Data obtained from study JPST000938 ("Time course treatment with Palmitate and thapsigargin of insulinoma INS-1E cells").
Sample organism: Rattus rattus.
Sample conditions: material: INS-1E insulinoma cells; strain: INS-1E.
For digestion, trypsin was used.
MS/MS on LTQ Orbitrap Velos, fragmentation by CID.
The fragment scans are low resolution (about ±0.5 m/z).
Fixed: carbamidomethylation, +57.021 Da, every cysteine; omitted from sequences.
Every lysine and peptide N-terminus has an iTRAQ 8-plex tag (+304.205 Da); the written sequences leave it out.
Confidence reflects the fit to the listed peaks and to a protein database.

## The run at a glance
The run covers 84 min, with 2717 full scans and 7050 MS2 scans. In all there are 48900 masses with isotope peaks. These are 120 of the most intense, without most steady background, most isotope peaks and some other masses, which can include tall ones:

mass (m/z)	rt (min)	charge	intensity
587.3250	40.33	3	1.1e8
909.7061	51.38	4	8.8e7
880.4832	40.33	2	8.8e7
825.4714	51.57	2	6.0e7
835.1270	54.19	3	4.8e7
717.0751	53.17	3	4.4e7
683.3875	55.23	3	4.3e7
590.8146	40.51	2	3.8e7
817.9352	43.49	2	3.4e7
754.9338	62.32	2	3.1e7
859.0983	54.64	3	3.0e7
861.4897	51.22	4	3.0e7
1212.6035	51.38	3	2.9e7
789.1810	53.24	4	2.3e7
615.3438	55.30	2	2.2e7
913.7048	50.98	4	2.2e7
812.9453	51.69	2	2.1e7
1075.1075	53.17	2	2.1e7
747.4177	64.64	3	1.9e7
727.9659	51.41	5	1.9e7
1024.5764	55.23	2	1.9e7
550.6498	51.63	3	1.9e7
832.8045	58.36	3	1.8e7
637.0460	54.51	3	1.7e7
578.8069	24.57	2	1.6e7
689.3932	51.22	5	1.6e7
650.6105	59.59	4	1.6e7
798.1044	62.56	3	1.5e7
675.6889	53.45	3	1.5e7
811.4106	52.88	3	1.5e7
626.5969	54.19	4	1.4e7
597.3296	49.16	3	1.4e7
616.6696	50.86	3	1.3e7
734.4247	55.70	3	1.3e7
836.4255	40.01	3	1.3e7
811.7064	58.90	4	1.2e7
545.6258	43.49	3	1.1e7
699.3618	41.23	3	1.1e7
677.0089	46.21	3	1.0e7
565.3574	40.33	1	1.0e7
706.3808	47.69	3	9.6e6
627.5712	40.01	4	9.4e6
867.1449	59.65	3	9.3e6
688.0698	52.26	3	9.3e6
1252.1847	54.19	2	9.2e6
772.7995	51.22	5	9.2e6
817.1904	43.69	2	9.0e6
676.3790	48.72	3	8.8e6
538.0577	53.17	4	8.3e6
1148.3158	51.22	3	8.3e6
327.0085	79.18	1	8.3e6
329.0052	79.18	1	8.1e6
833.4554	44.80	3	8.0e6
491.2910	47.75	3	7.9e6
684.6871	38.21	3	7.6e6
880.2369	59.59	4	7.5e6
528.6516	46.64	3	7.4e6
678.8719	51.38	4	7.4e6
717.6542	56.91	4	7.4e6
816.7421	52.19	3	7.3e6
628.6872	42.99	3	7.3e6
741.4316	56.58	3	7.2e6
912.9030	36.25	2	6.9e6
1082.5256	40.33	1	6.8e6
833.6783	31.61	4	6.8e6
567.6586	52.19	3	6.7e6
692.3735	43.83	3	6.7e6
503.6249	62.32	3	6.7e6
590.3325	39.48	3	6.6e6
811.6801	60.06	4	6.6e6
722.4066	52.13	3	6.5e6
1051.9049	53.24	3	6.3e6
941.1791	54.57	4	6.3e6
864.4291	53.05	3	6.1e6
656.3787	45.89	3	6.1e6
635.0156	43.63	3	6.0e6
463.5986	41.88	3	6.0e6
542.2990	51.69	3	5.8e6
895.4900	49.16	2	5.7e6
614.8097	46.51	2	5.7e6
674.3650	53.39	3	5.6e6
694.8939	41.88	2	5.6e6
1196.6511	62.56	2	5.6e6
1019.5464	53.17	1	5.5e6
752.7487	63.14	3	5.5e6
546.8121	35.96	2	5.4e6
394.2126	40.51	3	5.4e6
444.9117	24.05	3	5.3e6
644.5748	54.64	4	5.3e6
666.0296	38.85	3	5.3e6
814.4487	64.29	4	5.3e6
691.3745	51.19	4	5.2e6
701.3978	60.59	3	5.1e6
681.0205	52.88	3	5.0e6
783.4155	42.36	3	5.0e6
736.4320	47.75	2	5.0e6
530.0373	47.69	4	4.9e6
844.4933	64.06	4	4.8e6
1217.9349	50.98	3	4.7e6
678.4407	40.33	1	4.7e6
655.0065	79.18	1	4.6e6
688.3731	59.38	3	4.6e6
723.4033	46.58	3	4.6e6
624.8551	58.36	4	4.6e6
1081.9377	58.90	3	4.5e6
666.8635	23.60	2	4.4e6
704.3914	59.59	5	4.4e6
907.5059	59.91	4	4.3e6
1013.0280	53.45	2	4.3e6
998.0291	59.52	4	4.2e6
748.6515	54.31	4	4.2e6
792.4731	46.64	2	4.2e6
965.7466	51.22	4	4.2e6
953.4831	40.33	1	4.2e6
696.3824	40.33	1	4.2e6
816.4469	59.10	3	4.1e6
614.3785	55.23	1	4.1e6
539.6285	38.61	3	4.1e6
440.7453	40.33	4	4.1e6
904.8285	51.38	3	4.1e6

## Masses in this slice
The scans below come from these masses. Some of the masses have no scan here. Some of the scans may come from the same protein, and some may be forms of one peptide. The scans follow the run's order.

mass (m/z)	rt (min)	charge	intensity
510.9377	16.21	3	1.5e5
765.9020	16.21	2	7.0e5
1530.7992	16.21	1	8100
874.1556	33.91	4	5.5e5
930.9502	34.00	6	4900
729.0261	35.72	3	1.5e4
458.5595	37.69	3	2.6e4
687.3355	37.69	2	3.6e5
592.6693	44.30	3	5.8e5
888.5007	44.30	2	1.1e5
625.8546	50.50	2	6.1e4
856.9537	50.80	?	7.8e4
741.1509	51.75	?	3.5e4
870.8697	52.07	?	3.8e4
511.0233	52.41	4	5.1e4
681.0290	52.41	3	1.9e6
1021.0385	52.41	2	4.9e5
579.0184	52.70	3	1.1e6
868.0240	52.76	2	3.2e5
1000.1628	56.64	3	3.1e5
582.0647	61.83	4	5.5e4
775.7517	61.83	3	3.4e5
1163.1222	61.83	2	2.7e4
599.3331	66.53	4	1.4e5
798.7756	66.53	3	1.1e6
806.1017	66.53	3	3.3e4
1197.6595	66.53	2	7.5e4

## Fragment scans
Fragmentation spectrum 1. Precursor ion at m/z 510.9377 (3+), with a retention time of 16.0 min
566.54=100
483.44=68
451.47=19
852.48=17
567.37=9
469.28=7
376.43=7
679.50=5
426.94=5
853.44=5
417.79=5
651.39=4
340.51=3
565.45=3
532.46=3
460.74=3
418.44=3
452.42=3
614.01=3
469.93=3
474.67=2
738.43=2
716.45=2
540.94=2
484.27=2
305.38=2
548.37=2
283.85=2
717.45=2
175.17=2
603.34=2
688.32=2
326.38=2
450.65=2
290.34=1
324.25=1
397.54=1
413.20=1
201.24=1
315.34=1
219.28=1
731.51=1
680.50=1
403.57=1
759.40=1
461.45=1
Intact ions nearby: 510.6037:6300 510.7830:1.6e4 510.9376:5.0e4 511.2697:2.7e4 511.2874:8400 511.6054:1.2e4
Plausible peptides:
1) ADCSNIDK (prob. 99%)
What each peak is:
y2+: 566.54
b6++: 483.44
y1+: 451.47
b5+: 852.48
y2+ iso1: 567.37
b1+: 376.43
y3+: 679.50
b5++: 426.94
b5+ iso1: 853.44
b5-H2O++: 417.79
b3+: 651.39
y3++: 340.51
y1+ iso1: 452.42
b4+: 738.43
b7++: 540.94
y3+ iso1: 680.50

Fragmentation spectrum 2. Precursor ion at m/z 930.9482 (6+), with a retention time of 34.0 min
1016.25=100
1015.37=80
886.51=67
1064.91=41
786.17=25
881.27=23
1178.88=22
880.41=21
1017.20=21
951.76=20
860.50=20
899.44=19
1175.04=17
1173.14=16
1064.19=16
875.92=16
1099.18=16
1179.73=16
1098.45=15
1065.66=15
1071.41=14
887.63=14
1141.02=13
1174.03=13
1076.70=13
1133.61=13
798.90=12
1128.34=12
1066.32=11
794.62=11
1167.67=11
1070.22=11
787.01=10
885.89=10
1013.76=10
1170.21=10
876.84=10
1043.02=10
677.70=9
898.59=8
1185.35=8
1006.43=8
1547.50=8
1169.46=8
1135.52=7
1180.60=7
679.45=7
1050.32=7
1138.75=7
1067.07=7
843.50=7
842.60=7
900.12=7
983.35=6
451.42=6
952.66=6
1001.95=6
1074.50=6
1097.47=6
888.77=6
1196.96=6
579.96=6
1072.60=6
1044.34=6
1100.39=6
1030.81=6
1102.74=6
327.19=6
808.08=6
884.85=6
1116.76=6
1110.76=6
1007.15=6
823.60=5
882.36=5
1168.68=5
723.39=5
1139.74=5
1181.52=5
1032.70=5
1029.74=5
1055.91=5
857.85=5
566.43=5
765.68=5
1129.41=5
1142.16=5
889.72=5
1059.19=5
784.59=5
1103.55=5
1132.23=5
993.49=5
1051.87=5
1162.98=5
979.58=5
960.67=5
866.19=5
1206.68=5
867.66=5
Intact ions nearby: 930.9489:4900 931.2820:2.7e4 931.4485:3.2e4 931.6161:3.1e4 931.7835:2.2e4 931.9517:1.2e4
Plausible peptides: no peptide assigned

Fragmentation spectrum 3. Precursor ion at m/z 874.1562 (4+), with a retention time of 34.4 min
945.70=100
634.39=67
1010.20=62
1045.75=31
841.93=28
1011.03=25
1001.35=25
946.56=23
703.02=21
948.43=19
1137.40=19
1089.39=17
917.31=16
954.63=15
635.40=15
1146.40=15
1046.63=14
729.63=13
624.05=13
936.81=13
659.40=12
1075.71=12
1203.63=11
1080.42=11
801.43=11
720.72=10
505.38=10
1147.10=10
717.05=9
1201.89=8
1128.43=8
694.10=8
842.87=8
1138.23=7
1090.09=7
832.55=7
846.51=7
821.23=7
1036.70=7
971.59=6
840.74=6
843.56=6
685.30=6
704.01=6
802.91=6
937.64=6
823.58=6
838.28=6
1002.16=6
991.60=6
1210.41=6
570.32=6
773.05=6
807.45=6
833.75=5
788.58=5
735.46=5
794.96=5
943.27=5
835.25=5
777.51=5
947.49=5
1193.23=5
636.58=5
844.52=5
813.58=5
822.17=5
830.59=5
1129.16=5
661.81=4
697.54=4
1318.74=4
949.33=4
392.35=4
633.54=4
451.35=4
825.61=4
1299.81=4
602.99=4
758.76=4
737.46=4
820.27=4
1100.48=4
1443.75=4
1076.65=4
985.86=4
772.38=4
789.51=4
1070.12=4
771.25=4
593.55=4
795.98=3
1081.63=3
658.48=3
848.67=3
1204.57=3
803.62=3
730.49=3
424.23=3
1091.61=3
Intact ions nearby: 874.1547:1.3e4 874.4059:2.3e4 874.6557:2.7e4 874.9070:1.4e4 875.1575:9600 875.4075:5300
Plausible peptides:
1) SLEPESQQNSAEGSPSEGEPNQTW[Dioxidation]REQR (prob. 35%)
What each peak is:
y16++: 945.70
b3+: 634.39
y17++: 1010.20
y18++: 1045.75
b10++: 703.02
y19++: 1089.39
y15++: 917.31
b3+ iso1: 635.40
y20++: 1146.40
y9++: 624.05
b9++: 659.40
b7+: 1075.71
b8+: 1203.63
b2+: 505.38
y11++: 717.05
y4-H2O+: 570.32
b1+: 392.35
b7+ iso1: 1076.65
b8+ iso1: 1204.57

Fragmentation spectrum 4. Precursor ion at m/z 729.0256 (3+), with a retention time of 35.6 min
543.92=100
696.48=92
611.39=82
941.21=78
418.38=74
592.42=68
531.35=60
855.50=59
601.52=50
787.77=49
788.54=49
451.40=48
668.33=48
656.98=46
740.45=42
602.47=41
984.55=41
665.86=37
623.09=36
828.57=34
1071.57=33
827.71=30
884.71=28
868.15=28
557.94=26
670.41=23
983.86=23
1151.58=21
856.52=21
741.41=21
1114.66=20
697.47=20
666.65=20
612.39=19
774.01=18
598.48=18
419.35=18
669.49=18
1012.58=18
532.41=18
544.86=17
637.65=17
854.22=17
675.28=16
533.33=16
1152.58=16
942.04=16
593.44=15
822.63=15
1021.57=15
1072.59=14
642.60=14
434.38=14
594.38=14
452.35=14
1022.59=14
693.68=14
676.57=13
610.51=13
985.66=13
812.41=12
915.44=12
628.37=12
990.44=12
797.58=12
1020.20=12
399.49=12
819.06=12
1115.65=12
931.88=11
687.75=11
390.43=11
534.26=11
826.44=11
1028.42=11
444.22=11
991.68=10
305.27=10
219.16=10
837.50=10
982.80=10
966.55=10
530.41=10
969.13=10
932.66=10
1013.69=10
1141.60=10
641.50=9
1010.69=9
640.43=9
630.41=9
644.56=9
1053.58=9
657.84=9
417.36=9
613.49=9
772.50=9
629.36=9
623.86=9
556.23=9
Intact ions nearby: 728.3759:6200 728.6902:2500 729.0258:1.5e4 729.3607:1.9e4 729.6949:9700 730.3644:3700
Plausible peptides:
1) IIHED[Dehydrated]GYSEDECK (prob. 70%)
2) IIHE[Dehydrated]DGYSEDECK (prob. 10%)
3) IIHEDGYS[Dehydrated]EDECK (prob. 5%)
What each peak is (first sequence):
y2+: 611.39
b1+: 418.38
b8-H2O++: 592.42
b2+: 531.35
y4+: 855.50
b8++: 601.52
b11++: 787.77
y1+: 451.40
b9-H2O++: 656.98
y3+: 740.45
y5+: 984.55
b9++: 665.86
y6+: 1071.57
y11++: 827.71
y12++: 884.71
b12++: 868.15
b7++: 557.94
y4+ iso1: 856.52
y3+ iso1: 741.41
b7+: 1114.66
y2+ iso1: 612.39
b1+ iso1: 419.35
b2+ iso1: 532.41
y6+ iso1: 1072.59
y1-NH3+: 434.38
y1+ iso1: 452.35
y5+ iso1: 985.66
b4+: 797.58
b4++: 399.49
b7+ iso1: 1115.65
y4-H2O+: 837.50
y5-H2O+: 966.55

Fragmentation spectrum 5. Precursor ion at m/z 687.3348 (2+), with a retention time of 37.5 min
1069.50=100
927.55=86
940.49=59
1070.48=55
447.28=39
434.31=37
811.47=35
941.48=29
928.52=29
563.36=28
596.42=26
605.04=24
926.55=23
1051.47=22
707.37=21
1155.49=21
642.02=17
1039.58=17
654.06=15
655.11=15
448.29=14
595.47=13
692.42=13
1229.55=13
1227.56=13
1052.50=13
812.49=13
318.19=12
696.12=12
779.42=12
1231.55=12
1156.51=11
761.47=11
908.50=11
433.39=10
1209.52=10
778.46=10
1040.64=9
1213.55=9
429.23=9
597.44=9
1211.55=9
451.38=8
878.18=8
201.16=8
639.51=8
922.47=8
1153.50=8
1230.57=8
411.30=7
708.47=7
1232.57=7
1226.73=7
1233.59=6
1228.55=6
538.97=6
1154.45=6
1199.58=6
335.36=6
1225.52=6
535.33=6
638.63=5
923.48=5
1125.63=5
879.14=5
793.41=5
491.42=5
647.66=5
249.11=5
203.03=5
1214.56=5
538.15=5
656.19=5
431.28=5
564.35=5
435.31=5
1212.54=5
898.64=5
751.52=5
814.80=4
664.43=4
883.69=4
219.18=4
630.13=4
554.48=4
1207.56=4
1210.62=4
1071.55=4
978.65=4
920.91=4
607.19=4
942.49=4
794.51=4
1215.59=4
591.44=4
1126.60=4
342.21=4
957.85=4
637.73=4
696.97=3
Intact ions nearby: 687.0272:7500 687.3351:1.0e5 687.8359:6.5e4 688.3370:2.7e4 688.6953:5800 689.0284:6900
Plausible peptides:
1) EEESFICR (prob. 99%)
What each peak is:
y7+: 940.49
b1+: 434.31
y6+: 811.47
y7+ iso1: 941.48
b2+: 563.36
b5+: 926.55
b6+: 1039.58
y3+: 448.29
y4+: 595.47
b3+: 692.42
y6+ iso1: 812.49
y2-NH3+: 318.19
b4+: 779.42
b4-H2O+: 761.47
b5-H2O+: 908.50
b6+ iso1: 1040.64
y7-H2O+: 922.47
b7+: 1199.58
y2+: 335.36
a2+: 535.33
y6-H2O+: 793.41
y3-NH3+: 431.28
b2+ iso1: 564.35
b1+ iso1: 435.31

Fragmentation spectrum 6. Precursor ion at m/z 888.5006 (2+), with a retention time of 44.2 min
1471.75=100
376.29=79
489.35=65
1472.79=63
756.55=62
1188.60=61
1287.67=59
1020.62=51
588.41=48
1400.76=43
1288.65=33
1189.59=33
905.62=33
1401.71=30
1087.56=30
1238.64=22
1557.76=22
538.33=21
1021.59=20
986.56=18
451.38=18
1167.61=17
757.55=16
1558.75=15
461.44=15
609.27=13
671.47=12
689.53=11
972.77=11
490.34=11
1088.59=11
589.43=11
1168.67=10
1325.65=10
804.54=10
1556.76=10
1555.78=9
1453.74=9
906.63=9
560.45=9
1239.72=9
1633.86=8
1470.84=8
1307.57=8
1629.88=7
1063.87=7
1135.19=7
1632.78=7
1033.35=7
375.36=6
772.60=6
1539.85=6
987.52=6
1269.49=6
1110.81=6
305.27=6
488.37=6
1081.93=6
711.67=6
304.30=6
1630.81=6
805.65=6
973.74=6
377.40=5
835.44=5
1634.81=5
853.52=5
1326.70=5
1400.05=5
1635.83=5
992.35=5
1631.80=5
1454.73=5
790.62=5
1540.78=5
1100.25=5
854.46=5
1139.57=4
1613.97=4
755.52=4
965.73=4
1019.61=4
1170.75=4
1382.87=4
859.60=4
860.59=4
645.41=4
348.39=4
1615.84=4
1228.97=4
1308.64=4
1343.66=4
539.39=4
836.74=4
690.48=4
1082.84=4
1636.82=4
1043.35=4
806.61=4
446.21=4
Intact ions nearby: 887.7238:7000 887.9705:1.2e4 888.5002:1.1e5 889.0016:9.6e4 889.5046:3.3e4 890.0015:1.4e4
Plausible peptides:
1) AIVTTDDFASK (prob. 99%)
What each peak is:
b1+: 376.29
b2+: 489.35
y4+: 756.55
y8+: 1188.60
y9+: 1287.67
b7+: 1020.62
b3+: 588.41
y10+: 1400.76
y9+ iso1: 1288.65
y8+ iso1: 1189.59
b6+: 905.62
y10+ iso1: 1401.71
y7+: 1087.56
b9+: 1238.64
y2+: 538.33
b7+ iso1: 1021.59
y6+: 986.56
y1+: 451.38
b8+: 1167.61
y4+ iso1: 757.55
a2+: 461.44
y3+: 609.27
b4-H2O+: 671.47
b4+: 689.53
b2+ iso1: 490.34
y7+ iso1: 1088.59
b3+ iso1: 589.43
b8+ iso1: 1168.67
b10+: 1325.65
b6+ iso1: 906.63
a3+: 560.45
b9+ iso1: 1239.72
b5-H2O+: 772.60
y6+ iso1: 987.52
b1+ iso1: 377.40
y5-H2O+: 853.52
b10+ iso1: 1326.70
b5+: 790.62
a1+: 348.39
y2+ iso1: 539.39
b4+ iso1: 690.48

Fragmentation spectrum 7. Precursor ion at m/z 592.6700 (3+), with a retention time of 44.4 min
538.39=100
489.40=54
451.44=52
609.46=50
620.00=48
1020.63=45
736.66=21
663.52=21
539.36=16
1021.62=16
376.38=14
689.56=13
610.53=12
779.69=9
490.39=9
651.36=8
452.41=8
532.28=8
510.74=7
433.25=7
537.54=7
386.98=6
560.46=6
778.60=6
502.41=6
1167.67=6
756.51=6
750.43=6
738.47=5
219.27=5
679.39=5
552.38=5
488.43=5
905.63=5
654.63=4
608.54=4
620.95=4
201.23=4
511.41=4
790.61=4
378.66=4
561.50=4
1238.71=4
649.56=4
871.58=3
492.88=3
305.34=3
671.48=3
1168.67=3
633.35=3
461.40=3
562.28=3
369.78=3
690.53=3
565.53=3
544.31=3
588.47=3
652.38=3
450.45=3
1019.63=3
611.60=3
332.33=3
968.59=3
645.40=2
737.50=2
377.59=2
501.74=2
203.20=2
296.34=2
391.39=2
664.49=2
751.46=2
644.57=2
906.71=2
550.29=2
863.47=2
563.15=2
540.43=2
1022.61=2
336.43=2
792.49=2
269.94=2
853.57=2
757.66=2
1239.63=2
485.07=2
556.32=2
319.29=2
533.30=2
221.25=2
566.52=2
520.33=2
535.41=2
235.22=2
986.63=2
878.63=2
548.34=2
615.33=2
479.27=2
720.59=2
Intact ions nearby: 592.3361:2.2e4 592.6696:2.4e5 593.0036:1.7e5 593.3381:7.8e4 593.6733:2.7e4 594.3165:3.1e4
The same neutral mass as scan 6, in a different charge state and at about the same time. Shared peaks include that scan's b6+, b7+, b8+, b9+, y1+, y2+, y3+ and y4+.
Plausible peptides:
1) AIVTTDDFASK (prob. 99%)
What each peak is:
y2+: 538.39
b2+: 489.40
y1+: 451.44
y3+: 609.46
b9++: 620.00
b7+: 1020.63
b10++: 663.52
y2+ iso1: 539.36
b7+ iso1: 1021.62
b1+: 376.38
b4+: 689.56
y3+ iso1: 610.53
b2+ iso1: 490.39
y1+ iso1: 452.41
a3+: 560.46
b8+: 1167.67
y4+: 756.51
y4-H2O+: 738.47
b6+: 905.63
b5+: 790.61
b9+: 1238.71
y5+: 871.58
b4-H2O+: 671.48
b8+ iso1: 1168.67
a2+: 461.40
b4+ iso1: 690.53
y7++: 544.31
b3+: 588.47
y6-H2O+: 968.59
y9++: 644.57
b6+ iso1: 906.71
y4+ iso1: 757.66
b9+ iso1: 1239.63

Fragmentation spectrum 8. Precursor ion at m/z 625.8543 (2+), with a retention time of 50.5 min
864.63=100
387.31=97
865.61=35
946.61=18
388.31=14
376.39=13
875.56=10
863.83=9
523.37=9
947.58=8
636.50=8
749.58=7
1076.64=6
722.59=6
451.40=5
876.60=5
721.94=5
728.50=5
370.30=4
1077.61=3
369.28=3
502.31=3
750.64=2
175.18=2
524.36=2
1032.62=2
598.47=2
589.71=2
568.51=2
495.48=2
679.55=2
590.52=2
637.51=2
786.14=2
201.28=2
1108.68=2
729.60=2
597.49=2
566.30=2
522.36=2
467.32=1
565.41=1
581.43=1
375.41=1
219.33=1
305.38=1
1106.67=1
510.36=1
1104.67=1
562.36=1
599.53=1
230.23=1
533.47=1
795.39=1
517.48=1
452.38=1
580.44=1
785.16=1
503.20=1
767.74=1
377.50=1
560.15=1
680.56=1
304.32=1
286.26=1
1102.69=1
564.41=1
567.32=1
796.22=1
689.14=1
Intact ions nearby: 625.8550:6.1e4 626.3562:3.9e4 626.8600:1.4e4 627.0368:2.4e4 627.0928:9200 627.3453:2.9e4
Plausible peptides:
1) AFLLDPDR (prob. 99%)
What each peak is:
b5+: 864.63
y3+: 387.31
b5+ iso1: 865.61
y3+ iso1: 388.31
b1+: 376.39
y7+: 875.56
b2+: 523.37
b3+: 636.50
b4+: 749.58
b7+: 1076.64
y7+ iso1: 876.60
y6+: 728.50
y3-NH3+: 370.30
b7+ iso1: 1077.61
y3-H2O+: 369.28
y4+: 502.31
b4+ iso1: 750.64
y1+: 175.18
b2+ iso1: 524.36
y5-NH3+: 598.47
a2+: 495.48
b3+ iso1: 637.51
y6+ iso1: 729.60
y4+ iso1: 503.20
b1+ iso1: 377.50

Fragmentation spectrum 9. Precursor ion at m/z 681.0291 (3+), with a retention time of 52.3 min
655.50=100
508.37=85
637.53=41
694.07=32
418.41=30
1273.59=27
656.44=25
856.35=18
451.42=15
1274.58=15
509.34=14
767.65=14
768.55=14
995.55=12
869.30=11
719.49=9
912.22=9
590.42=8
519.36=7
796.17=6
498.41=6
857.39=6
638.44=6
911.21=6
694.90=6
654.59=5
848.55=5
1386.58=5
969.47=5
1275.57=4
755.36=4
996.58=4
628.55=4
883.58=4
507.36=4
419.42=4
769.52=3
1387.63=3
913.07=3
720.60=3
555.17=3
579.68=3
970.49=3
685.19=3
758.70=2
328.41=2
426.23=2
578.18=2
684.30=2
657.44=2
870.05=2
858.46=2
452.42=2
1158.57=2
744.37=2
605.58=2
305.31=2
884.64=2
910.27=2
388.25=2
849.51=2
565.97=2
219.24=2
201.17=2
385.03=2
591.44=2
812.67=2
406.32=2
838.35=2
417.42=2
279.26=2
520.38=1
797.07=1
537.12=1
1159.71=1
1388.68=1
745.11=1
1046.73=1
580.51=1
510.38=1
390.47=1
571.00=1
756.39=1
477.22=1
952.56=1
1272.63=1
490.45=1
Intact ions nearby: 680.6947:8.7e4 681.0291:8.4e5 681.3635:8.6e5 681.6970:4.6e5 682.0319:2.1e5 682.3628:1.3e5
Plausible peptides:
1) ITAEEM[Oxidation]YDIFGK (prob. 99%)
What each peak is:
y3+: 655.50
y2+: 508.37
b8++: 637.53
b9++: 694.07
b1+: 418.41
b8+: 1273.59
y3+ iso1: 656.44
y1+: 451.42
b8+ iso1: 1274.58
y2+ iso1: 509.34
b10++: 767.65
y4+: 768.55
b6+: 995.55
b4+: 719.49
b3+: 590.42
b2+: 519.36
b11++: 796.17
b6++: 498.41
b5+: 848.55
b9+: 1386.58
b6+ iso1: 996.58
y5+: 883.58
b1+ iso1: 419.42
y4+ iso1: 769.52
b9+ iso1: 1387.63
b4+ iso1: 720.60
y3++: 328.41
y1+ iso1: 452.42
b7+: 1158.57
y5+ iso1: 884.64
b5+ iso1: 849.51
b3+ iso1: 591.44
b2+ iso1: 520.38
b7+ iso1: 1159.71

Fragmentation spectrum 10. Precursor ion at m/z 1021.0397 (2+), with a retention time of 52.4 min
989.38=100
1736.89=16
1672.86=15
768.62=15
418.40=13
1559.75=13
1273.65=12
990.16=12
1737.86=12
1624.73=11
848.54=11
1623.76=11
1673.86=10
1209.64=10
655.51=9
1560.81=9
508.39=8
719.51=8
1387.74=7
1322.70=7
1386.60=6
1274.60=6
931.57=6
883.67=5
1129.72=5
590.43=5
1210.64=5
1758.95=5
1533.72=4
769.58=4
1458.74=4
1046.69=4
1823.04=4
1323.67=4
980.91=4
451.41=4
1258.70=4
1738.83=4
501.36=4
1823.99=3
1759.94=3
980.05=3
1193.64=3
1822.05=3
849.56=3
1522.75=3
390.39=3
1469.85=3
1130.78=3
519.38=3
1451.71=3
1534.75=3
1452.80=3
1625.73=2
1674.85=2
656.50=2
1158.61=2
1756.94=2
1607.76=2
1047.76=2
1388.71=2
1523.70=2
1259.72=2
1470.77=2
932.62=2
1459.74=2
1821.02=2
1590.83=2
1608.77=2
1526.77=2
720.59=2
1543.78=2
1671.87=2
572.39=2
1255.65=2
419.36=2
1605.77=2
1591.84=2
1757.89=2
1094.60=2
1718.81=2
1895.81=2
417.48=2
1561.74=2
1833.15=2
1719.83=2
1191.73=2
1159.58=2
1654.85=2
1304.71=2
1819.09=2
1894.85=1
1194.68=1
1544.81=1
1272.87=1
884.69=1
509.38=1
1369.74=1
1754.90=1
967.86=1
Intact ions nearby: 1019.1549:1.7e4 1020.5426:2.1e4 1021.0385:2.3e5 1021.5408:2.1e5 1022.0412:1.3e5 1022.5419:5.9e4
Same neutral mass as scan 9, at another charge and at about the same time. Recurring here: scan 9's b7+, b8+, b9+, y1+, y2+, y3+, y4+ and y5+.
Plausible peptides:
1) ITAEEM[Oxidation]YDIFGK (prob. 99%)
What each peak is:
y4+: 768.62
b1+: 418.40
b8+: 1273.65
y11+ iso1: 1624.73
b5+: 848.54
y11+: 1623.76
y3+: 655.51
y2+: 508.39
b4+: 719.51
y8+: 1322.70
b9+: 1386.60
b8+ iso1: 1274.60
y5+: 883.67
b3+: 590.43
b10+: 1533.72
y4+ iso1: 769.58
y6+: 1046.69
y8+ iso1: 1323.67
y1+: 451.41
b2-H2O+: 501.36
y7+: 1193.64
b5+ iso1: 849.56
y10+: 1522.75
a1+: 390.39
b2+: 519.38
y9+: 1451.71
b10+ iso1: 1534.75
y9+ iso1: 1452.80
y3+ iso1: 656.50
b7+: 1158.61
y6+ iso1: 1047.76
y10+ iso1: 1523.70
b11+: 1590.83
b4+ iso1: 720.59
b8-H2O+: 1255.65
b1+ iso1: 419.36
b11+ iso1: 1591.84
b7+ iso1: 1159.58
y7+ iso1: 1194.68
y5+ iso1: 884.69
y2+ iso1: 509.38

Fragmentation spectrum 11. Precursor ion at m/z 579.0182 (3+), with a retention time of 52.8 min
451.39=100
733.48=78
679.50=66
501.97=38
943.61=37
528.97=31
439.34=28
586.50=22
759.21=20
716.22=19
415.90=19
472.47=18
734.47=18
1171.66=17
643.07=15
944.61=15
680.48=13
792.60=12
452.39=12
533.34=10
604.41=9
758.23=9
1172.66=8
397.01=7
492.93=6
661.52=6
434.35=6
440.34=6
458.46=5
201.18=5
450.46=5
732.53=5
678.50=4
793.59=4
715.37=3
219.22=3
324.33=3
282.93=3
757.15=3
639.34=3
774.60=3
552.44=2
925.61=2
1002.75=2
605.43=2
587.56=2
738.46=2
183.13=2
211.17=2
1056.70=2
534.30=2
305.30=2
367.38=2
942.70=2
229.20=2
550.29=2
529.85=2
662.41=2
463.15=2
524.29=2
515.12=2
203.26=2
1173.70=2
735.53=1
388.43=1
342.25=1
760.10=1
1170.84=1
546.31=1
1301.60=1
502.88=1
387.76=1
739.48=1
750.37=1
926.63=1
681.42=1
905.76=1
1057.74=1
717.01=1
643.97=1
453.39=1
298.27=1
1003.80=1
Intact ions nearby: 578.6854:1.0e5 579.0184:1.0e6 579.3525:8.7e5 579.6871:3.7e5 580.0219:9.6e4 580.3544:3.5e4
Plausible peptides:
1) EVAEPLLDLK (prob. 99%)
What each peak is:
y1+: 451.39
b4+: 733.48
y3+: 679.50
y6++: 501.97
b6+: 943.61
b7++: 528.97
b8++ or b3-H2O+: 586.50
b5++: 415.90
b6++: 472.47
b4+ iso1: 734.47
b8+: 1171.66
b9++: 643.07
b6+ iso1: 944.61
y3+ iso1: 680.48
y4+: 792.60
y1+ iso1: 452.39
b2+: 533.34
b3+: 604.41
b8+ iso1: 1172.66
y4++: 397.01
y6-H2O++: 492.93
y3-H2O+: 661.52
y4+ iso1: 793.59
b4-H2O+: 715.37
y2++: 282.93
y4-H2O+: 774.60
b6-H2O+: 925.61
y6+: 1002.75
b3+ iso1: 605.43
b7+: 1056.70
b2+ iso1: 534.30
y3-H2O+ iso1: 662.41
b6-H2O+ iso1: 926.63
b7+ iso1: 1057.74
y6+ iso1: 1003.80

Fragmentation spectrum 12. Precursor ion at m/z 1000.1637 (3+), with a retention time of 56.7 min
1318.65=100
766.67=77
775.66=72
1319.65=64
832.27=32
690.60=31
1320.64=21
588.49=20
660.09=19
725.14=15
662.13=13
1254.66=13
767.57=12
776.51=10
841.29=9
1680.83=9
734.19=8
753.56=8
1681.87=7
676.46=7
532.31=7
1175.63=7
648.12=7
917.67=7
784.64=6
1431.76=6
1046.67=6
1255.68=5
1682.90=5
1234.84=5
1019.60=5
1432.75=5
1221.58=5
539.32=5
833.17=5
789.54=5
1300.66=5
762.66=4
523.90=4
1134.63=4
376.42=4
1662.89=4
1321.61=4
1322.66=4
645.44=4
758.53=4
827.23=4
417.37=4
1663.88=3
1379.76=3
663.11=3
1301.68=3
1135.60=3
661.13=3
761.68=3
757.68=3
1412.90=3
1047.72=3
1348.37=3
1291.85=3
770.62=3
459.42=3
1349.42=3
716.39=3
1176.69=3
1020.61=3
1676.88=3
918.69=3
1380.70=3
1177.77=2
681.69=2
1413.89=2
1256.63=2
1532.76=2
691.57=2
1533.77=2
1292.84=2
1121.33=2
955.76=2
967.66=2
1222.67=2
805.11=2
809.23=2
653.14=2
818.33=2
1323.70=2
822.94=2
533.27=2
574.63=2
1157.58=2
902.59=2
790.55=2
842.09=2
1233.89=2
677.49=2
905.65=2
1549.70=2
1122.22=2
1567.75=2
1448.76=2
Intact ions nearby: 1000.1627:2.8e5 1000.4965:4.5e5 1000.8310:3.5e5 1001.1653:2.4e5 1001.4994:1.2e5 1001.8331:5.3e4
Plausible peptides:
1) AYHLQEEFGSTLPSDNM[Oxidation]LLDLER (prob. 99%)
What each peak is:
y11+: 1318.65
y13++: 766.67
b11-H2O++: 775.66
y11+ iso1: 1319.65
b9++: 690.60
b7++: 588.49
y11++: 660.09
b10-H2O++: 725.14
b8++: 662.13
b12++: 841.29
b12+: 1680.83
b10++: 734.19
b12+ iso1: 1681.87
b3+: 676.46
y4+: 532.31
b7+: 1175.63
b5+: 917.67
b11++: 784.64
y12+: 1431.76
b6+: 1046.67
y8+: 1019.60
y12+ iso1: 1432.75
y10+: 1221.58
b2+: 539.32
b4+: 789.54
y11-H2O+: 1300.66
b6++: 523.90
y9+: 1134.63
b1+: 376.42
b12-H2O+: 1662.89
y5+: 645.44
y6+: 758.53
y3+: 417.37
b9+: 1379.76
y11-H2O+ iso1: 1301.68
y9+ iso1: 1135.60
b22++: 1412.90
b21++: 1348.37
b20++: 1291.85
y12++: 716.39
b7+ iso1: 1176.69
y8+ iso1: 1020.61
y15+: 1676.88
b5+ iso1: 918.69
b9+ iso1: 1380.70
y13+: 1532.76
y13+ iso1: 1533.77
y10+ iso1: 1222.67
y4+ iso1: 533.27
b4+ iso1: 790.55
b3+ iso1: 677.49
b11+: 1567.75

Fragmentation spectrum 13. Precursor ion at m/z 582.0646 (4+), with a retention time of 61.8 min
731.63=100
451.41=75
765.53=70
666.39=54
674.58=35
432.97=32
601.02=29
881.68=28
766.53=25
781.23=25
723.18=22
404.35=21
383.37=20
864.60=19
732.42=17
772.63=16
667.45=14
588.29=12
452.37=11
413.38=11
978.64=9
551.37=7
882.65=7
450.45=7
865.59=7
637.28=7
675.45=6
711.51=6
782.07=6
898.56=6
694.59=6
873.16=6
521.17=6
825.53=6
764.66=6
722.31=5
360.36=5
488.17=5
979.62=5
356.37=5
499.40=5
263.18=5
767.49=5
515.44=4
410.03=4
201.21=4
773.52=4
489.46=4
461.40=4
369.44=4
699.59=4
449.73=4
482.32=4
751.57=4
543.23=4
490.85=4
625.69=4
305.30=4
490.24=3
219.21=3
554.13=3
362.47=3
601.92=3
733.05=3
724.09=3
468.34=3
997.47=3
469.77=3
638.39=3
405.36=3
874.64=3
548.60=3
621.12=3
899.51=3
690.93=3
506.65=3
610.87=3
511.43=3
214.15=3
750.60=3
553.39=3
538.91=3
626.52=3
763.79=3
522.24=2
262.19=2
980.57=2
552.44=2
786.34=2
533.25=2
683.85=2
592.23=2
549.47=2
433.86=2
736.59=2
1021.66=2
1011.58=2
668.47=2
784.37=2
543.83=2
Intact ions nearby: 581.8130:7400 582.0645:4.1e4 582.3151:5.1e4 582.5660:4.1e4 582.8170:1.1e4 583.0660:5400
Plausible peptides:
1) VFDVVNFDM[Oxidation]INM[Oxidation]LK (prob. 99%)
What each peak is:
y9++: 731.63
y1+: 451.41
b4+: 765.53
b3+: 666.39
y8++: 674.58
b5++: 432.97
y7++: 601.02
b12++: 881.68
b4+ iso1: 766.53
y10++: 781.23
b1+: 404.35
b4++: 383.37
b5+: 864.60
b3+ iso1: 667.45
y1+ iso1: 452.37
y4++: 413.38
b6+: 978.64
b2+: 551.37
b5+ iso1: 865.59
y3+: 711.51
y4+: 825.53
b6+ iso1: 979.62
b1+ iso1: 405.36
b2+ iso1: 552.44

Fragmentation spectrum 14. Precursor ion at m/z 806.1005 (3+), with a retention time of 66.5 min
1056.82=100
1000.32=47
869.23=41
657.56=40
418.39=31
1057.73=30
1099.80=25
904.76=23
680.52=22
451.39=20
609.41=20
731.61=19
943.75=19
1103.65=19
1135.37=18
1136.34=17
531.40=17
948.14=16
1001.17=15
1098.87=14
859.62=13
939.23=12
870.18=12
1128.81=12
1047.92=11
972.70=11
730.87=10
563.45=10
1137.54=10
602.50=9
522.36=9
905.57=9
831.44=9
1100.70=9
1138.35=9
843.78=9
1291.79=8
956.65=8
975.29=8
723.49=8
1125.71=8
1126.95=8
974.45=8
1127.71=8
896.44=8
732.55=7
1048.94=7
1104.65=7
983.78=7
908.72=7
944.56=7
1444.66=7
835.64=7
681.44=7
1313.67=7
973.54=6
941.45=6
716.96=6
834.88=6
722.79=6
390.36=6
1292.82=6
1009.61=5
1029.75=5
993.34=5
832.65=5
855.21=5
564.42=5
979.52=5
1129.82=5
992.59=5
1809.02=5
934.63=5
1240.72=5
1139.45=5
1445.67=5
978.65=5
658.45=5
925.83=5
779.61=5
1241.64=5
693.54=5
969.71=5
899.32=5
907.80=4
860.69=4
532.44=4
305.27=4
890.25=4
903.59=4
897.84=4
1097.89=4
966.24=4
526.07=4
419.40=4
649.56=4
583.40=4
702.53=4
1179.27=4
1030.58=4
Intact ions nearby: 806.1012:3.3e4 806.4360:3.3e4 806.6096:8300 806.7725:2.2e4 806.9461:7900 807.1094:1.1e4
Plausible peptides: no peptide assigned

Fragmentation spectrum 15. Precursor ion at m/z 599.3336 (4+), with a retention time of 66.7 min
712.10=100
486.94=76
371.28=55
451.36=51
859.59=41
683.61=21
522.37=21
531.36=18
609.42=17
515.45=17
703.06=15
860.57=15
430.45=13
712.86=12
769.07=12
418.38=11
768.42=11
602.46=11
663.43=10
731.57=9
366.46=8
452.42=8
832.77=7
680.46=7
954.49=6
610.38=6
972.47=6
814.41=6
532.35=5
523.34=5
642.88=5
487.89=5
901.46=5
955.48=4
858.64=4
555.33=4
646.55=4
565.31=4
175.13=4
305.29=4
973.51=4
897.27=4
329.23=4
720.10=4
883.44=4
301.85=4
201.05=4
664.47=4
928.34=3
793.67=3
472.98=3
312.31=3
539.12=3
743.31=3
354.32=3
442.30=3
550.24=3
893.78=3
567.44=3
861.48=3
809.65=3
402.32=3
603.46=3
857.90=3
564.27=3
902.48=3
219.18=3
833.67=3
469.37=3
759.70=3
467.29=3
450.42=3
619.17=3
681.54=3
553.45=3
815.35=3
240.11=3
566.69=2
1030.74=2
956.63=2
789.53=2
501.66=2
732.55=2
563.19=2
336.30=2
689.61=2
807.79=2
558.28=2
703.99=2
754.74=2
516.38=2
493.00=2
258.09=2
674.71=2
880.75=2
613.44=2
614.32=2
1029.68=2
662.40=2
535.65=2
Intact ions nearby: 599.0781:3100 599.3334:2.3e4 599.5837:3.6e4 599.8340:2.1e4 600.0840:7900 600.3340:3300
Plausible peptides:
1) LLAEQLGFDFFEASAK (prob. 99%)
What each peak is:
y10++: 712.10
b6++: 486.94
y1+: 451.36
b5+: 859.59
y9++: 683.61
y2+: 522.37
b2+: 531.36
y3+: 609.42
b7++: 515.45
y10-H2O++: 703.06
b5+ iso1: 860.57
b5++: 430.45
b1+: 418.38
y11++: 768.42
b3+: 602.46
y4-NH3+: 663.43
b4+: 731.57
b4++: 366.46
y1+ iso1: 452.42
y4+: 680.46
y3+ iso1: 610.38
b2+ iso1: 532.35
y2+ iso1: 523.34
y4-NH3+ iso1: 664.47
b3+ iso1: 603.46
y4+ iso1: 681.54
b4+ iso1: 732.55
b7+: 1029.68

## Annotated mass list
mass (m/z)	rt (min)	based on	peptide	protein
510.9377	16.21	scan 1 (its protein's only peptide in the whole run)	ADCSNIDK	Mob4 (rests on one peptide)
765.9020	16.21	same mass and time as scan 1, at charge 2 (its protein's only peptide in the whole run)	ADCSNIDK	Mob4 (rests on one peptide)
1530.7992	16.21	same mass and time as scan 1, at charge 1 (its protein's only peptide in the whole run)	ADCSNIDK	Mob4 (rests on one peptide)
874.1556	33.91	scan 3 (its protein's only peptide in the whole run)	SLEPESQQNSAEGSPSEGEPNQTW[Dioxidation]REQR (only a guess)	Hid1, if the peptide is right (rests on one peptide)
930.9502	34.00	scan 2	unknown	-
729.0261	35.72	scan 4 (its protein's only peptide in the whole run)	IIHED[Dehydrated]GYSEDECK (site uncertain)	Gnai3 (rests on one peptide)
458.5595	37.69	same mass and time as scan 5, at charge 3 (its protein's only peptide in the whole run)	EEESFICR	Engase (rests on one peptide)
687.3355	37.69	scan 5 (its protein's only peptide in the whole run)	EEESFICR	Engase (rests on one peptide)
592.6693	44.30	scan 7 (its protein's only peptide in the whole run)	AIVTTDDFASK	Gpatch1 (rests on one peptide)
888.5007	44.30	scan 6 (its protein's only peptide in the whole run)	AIVTTDDFASK	Gpatch1 (rests on one peptide)
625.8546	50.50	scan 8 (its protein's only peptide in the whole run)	AFLLDPDR	Hgh1 (rests on one peptide)
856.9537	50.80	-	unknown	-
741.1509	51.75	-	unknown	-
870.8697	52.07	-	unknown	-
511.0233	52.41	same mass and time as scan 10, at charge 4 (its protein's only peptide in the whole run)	ITAEEM[Oxidation]YDIFGK	Sf3b6 (rests on one peptide)
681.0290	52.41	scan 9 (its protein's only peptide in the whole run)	ITAEEM[Oxidation]YDIFGK	Sf3b6 (rests on one peptide)
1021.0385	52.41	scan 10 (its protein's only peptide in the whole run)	ITAEEM[Oxidation]YDIFGK	Sf3b6 (rests on one peptide)
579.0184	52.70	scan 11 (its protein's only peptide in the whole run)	EVAEPLLDLK	Fhod3 (rests on one peptide)
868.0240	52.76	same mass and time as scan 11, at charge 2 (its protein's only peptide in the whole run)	EVAEPLLDLK	Fhod3 (rests on one peptide)
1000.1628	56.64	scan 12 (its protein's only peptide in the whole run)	AYHLQEEFGSTLPSDNM[Oxidation]LLDLER	Miga2 (rests on one peptide)
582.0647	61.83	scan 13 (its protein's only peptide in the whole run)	VFDVVNFDM[Oxidation]INM[Oxidation]LK	Ppwd1 (rests on one peptide)
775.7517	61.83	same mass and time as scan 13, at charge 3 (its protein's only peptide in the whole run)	VFDVVNFDM[Oxidation]INM[Oxidation]LK	Ppwd1 (rests on one peptide)
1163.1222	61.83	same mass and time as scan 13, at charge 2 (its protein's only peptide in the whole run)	VFDVVNFDM[Oxidation]INM[Oxidation]LK	Ppwd1 (rests on one peptide)
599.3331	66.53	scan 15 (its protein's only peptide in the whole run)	LLAEQLGFDFFEASAK	Rab3b (rests on one peptide)
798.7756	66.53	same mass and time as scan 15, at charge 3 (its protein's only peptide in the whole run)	LLAEQLGFDFFEASAK	Rab3b (rests on one peptide)
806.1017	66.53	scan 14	unknown	-
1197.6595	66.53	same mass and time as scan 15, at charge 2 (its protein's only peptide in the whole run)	LLAEQLGFDFFEASAK	Rab3b (rests on one peptide)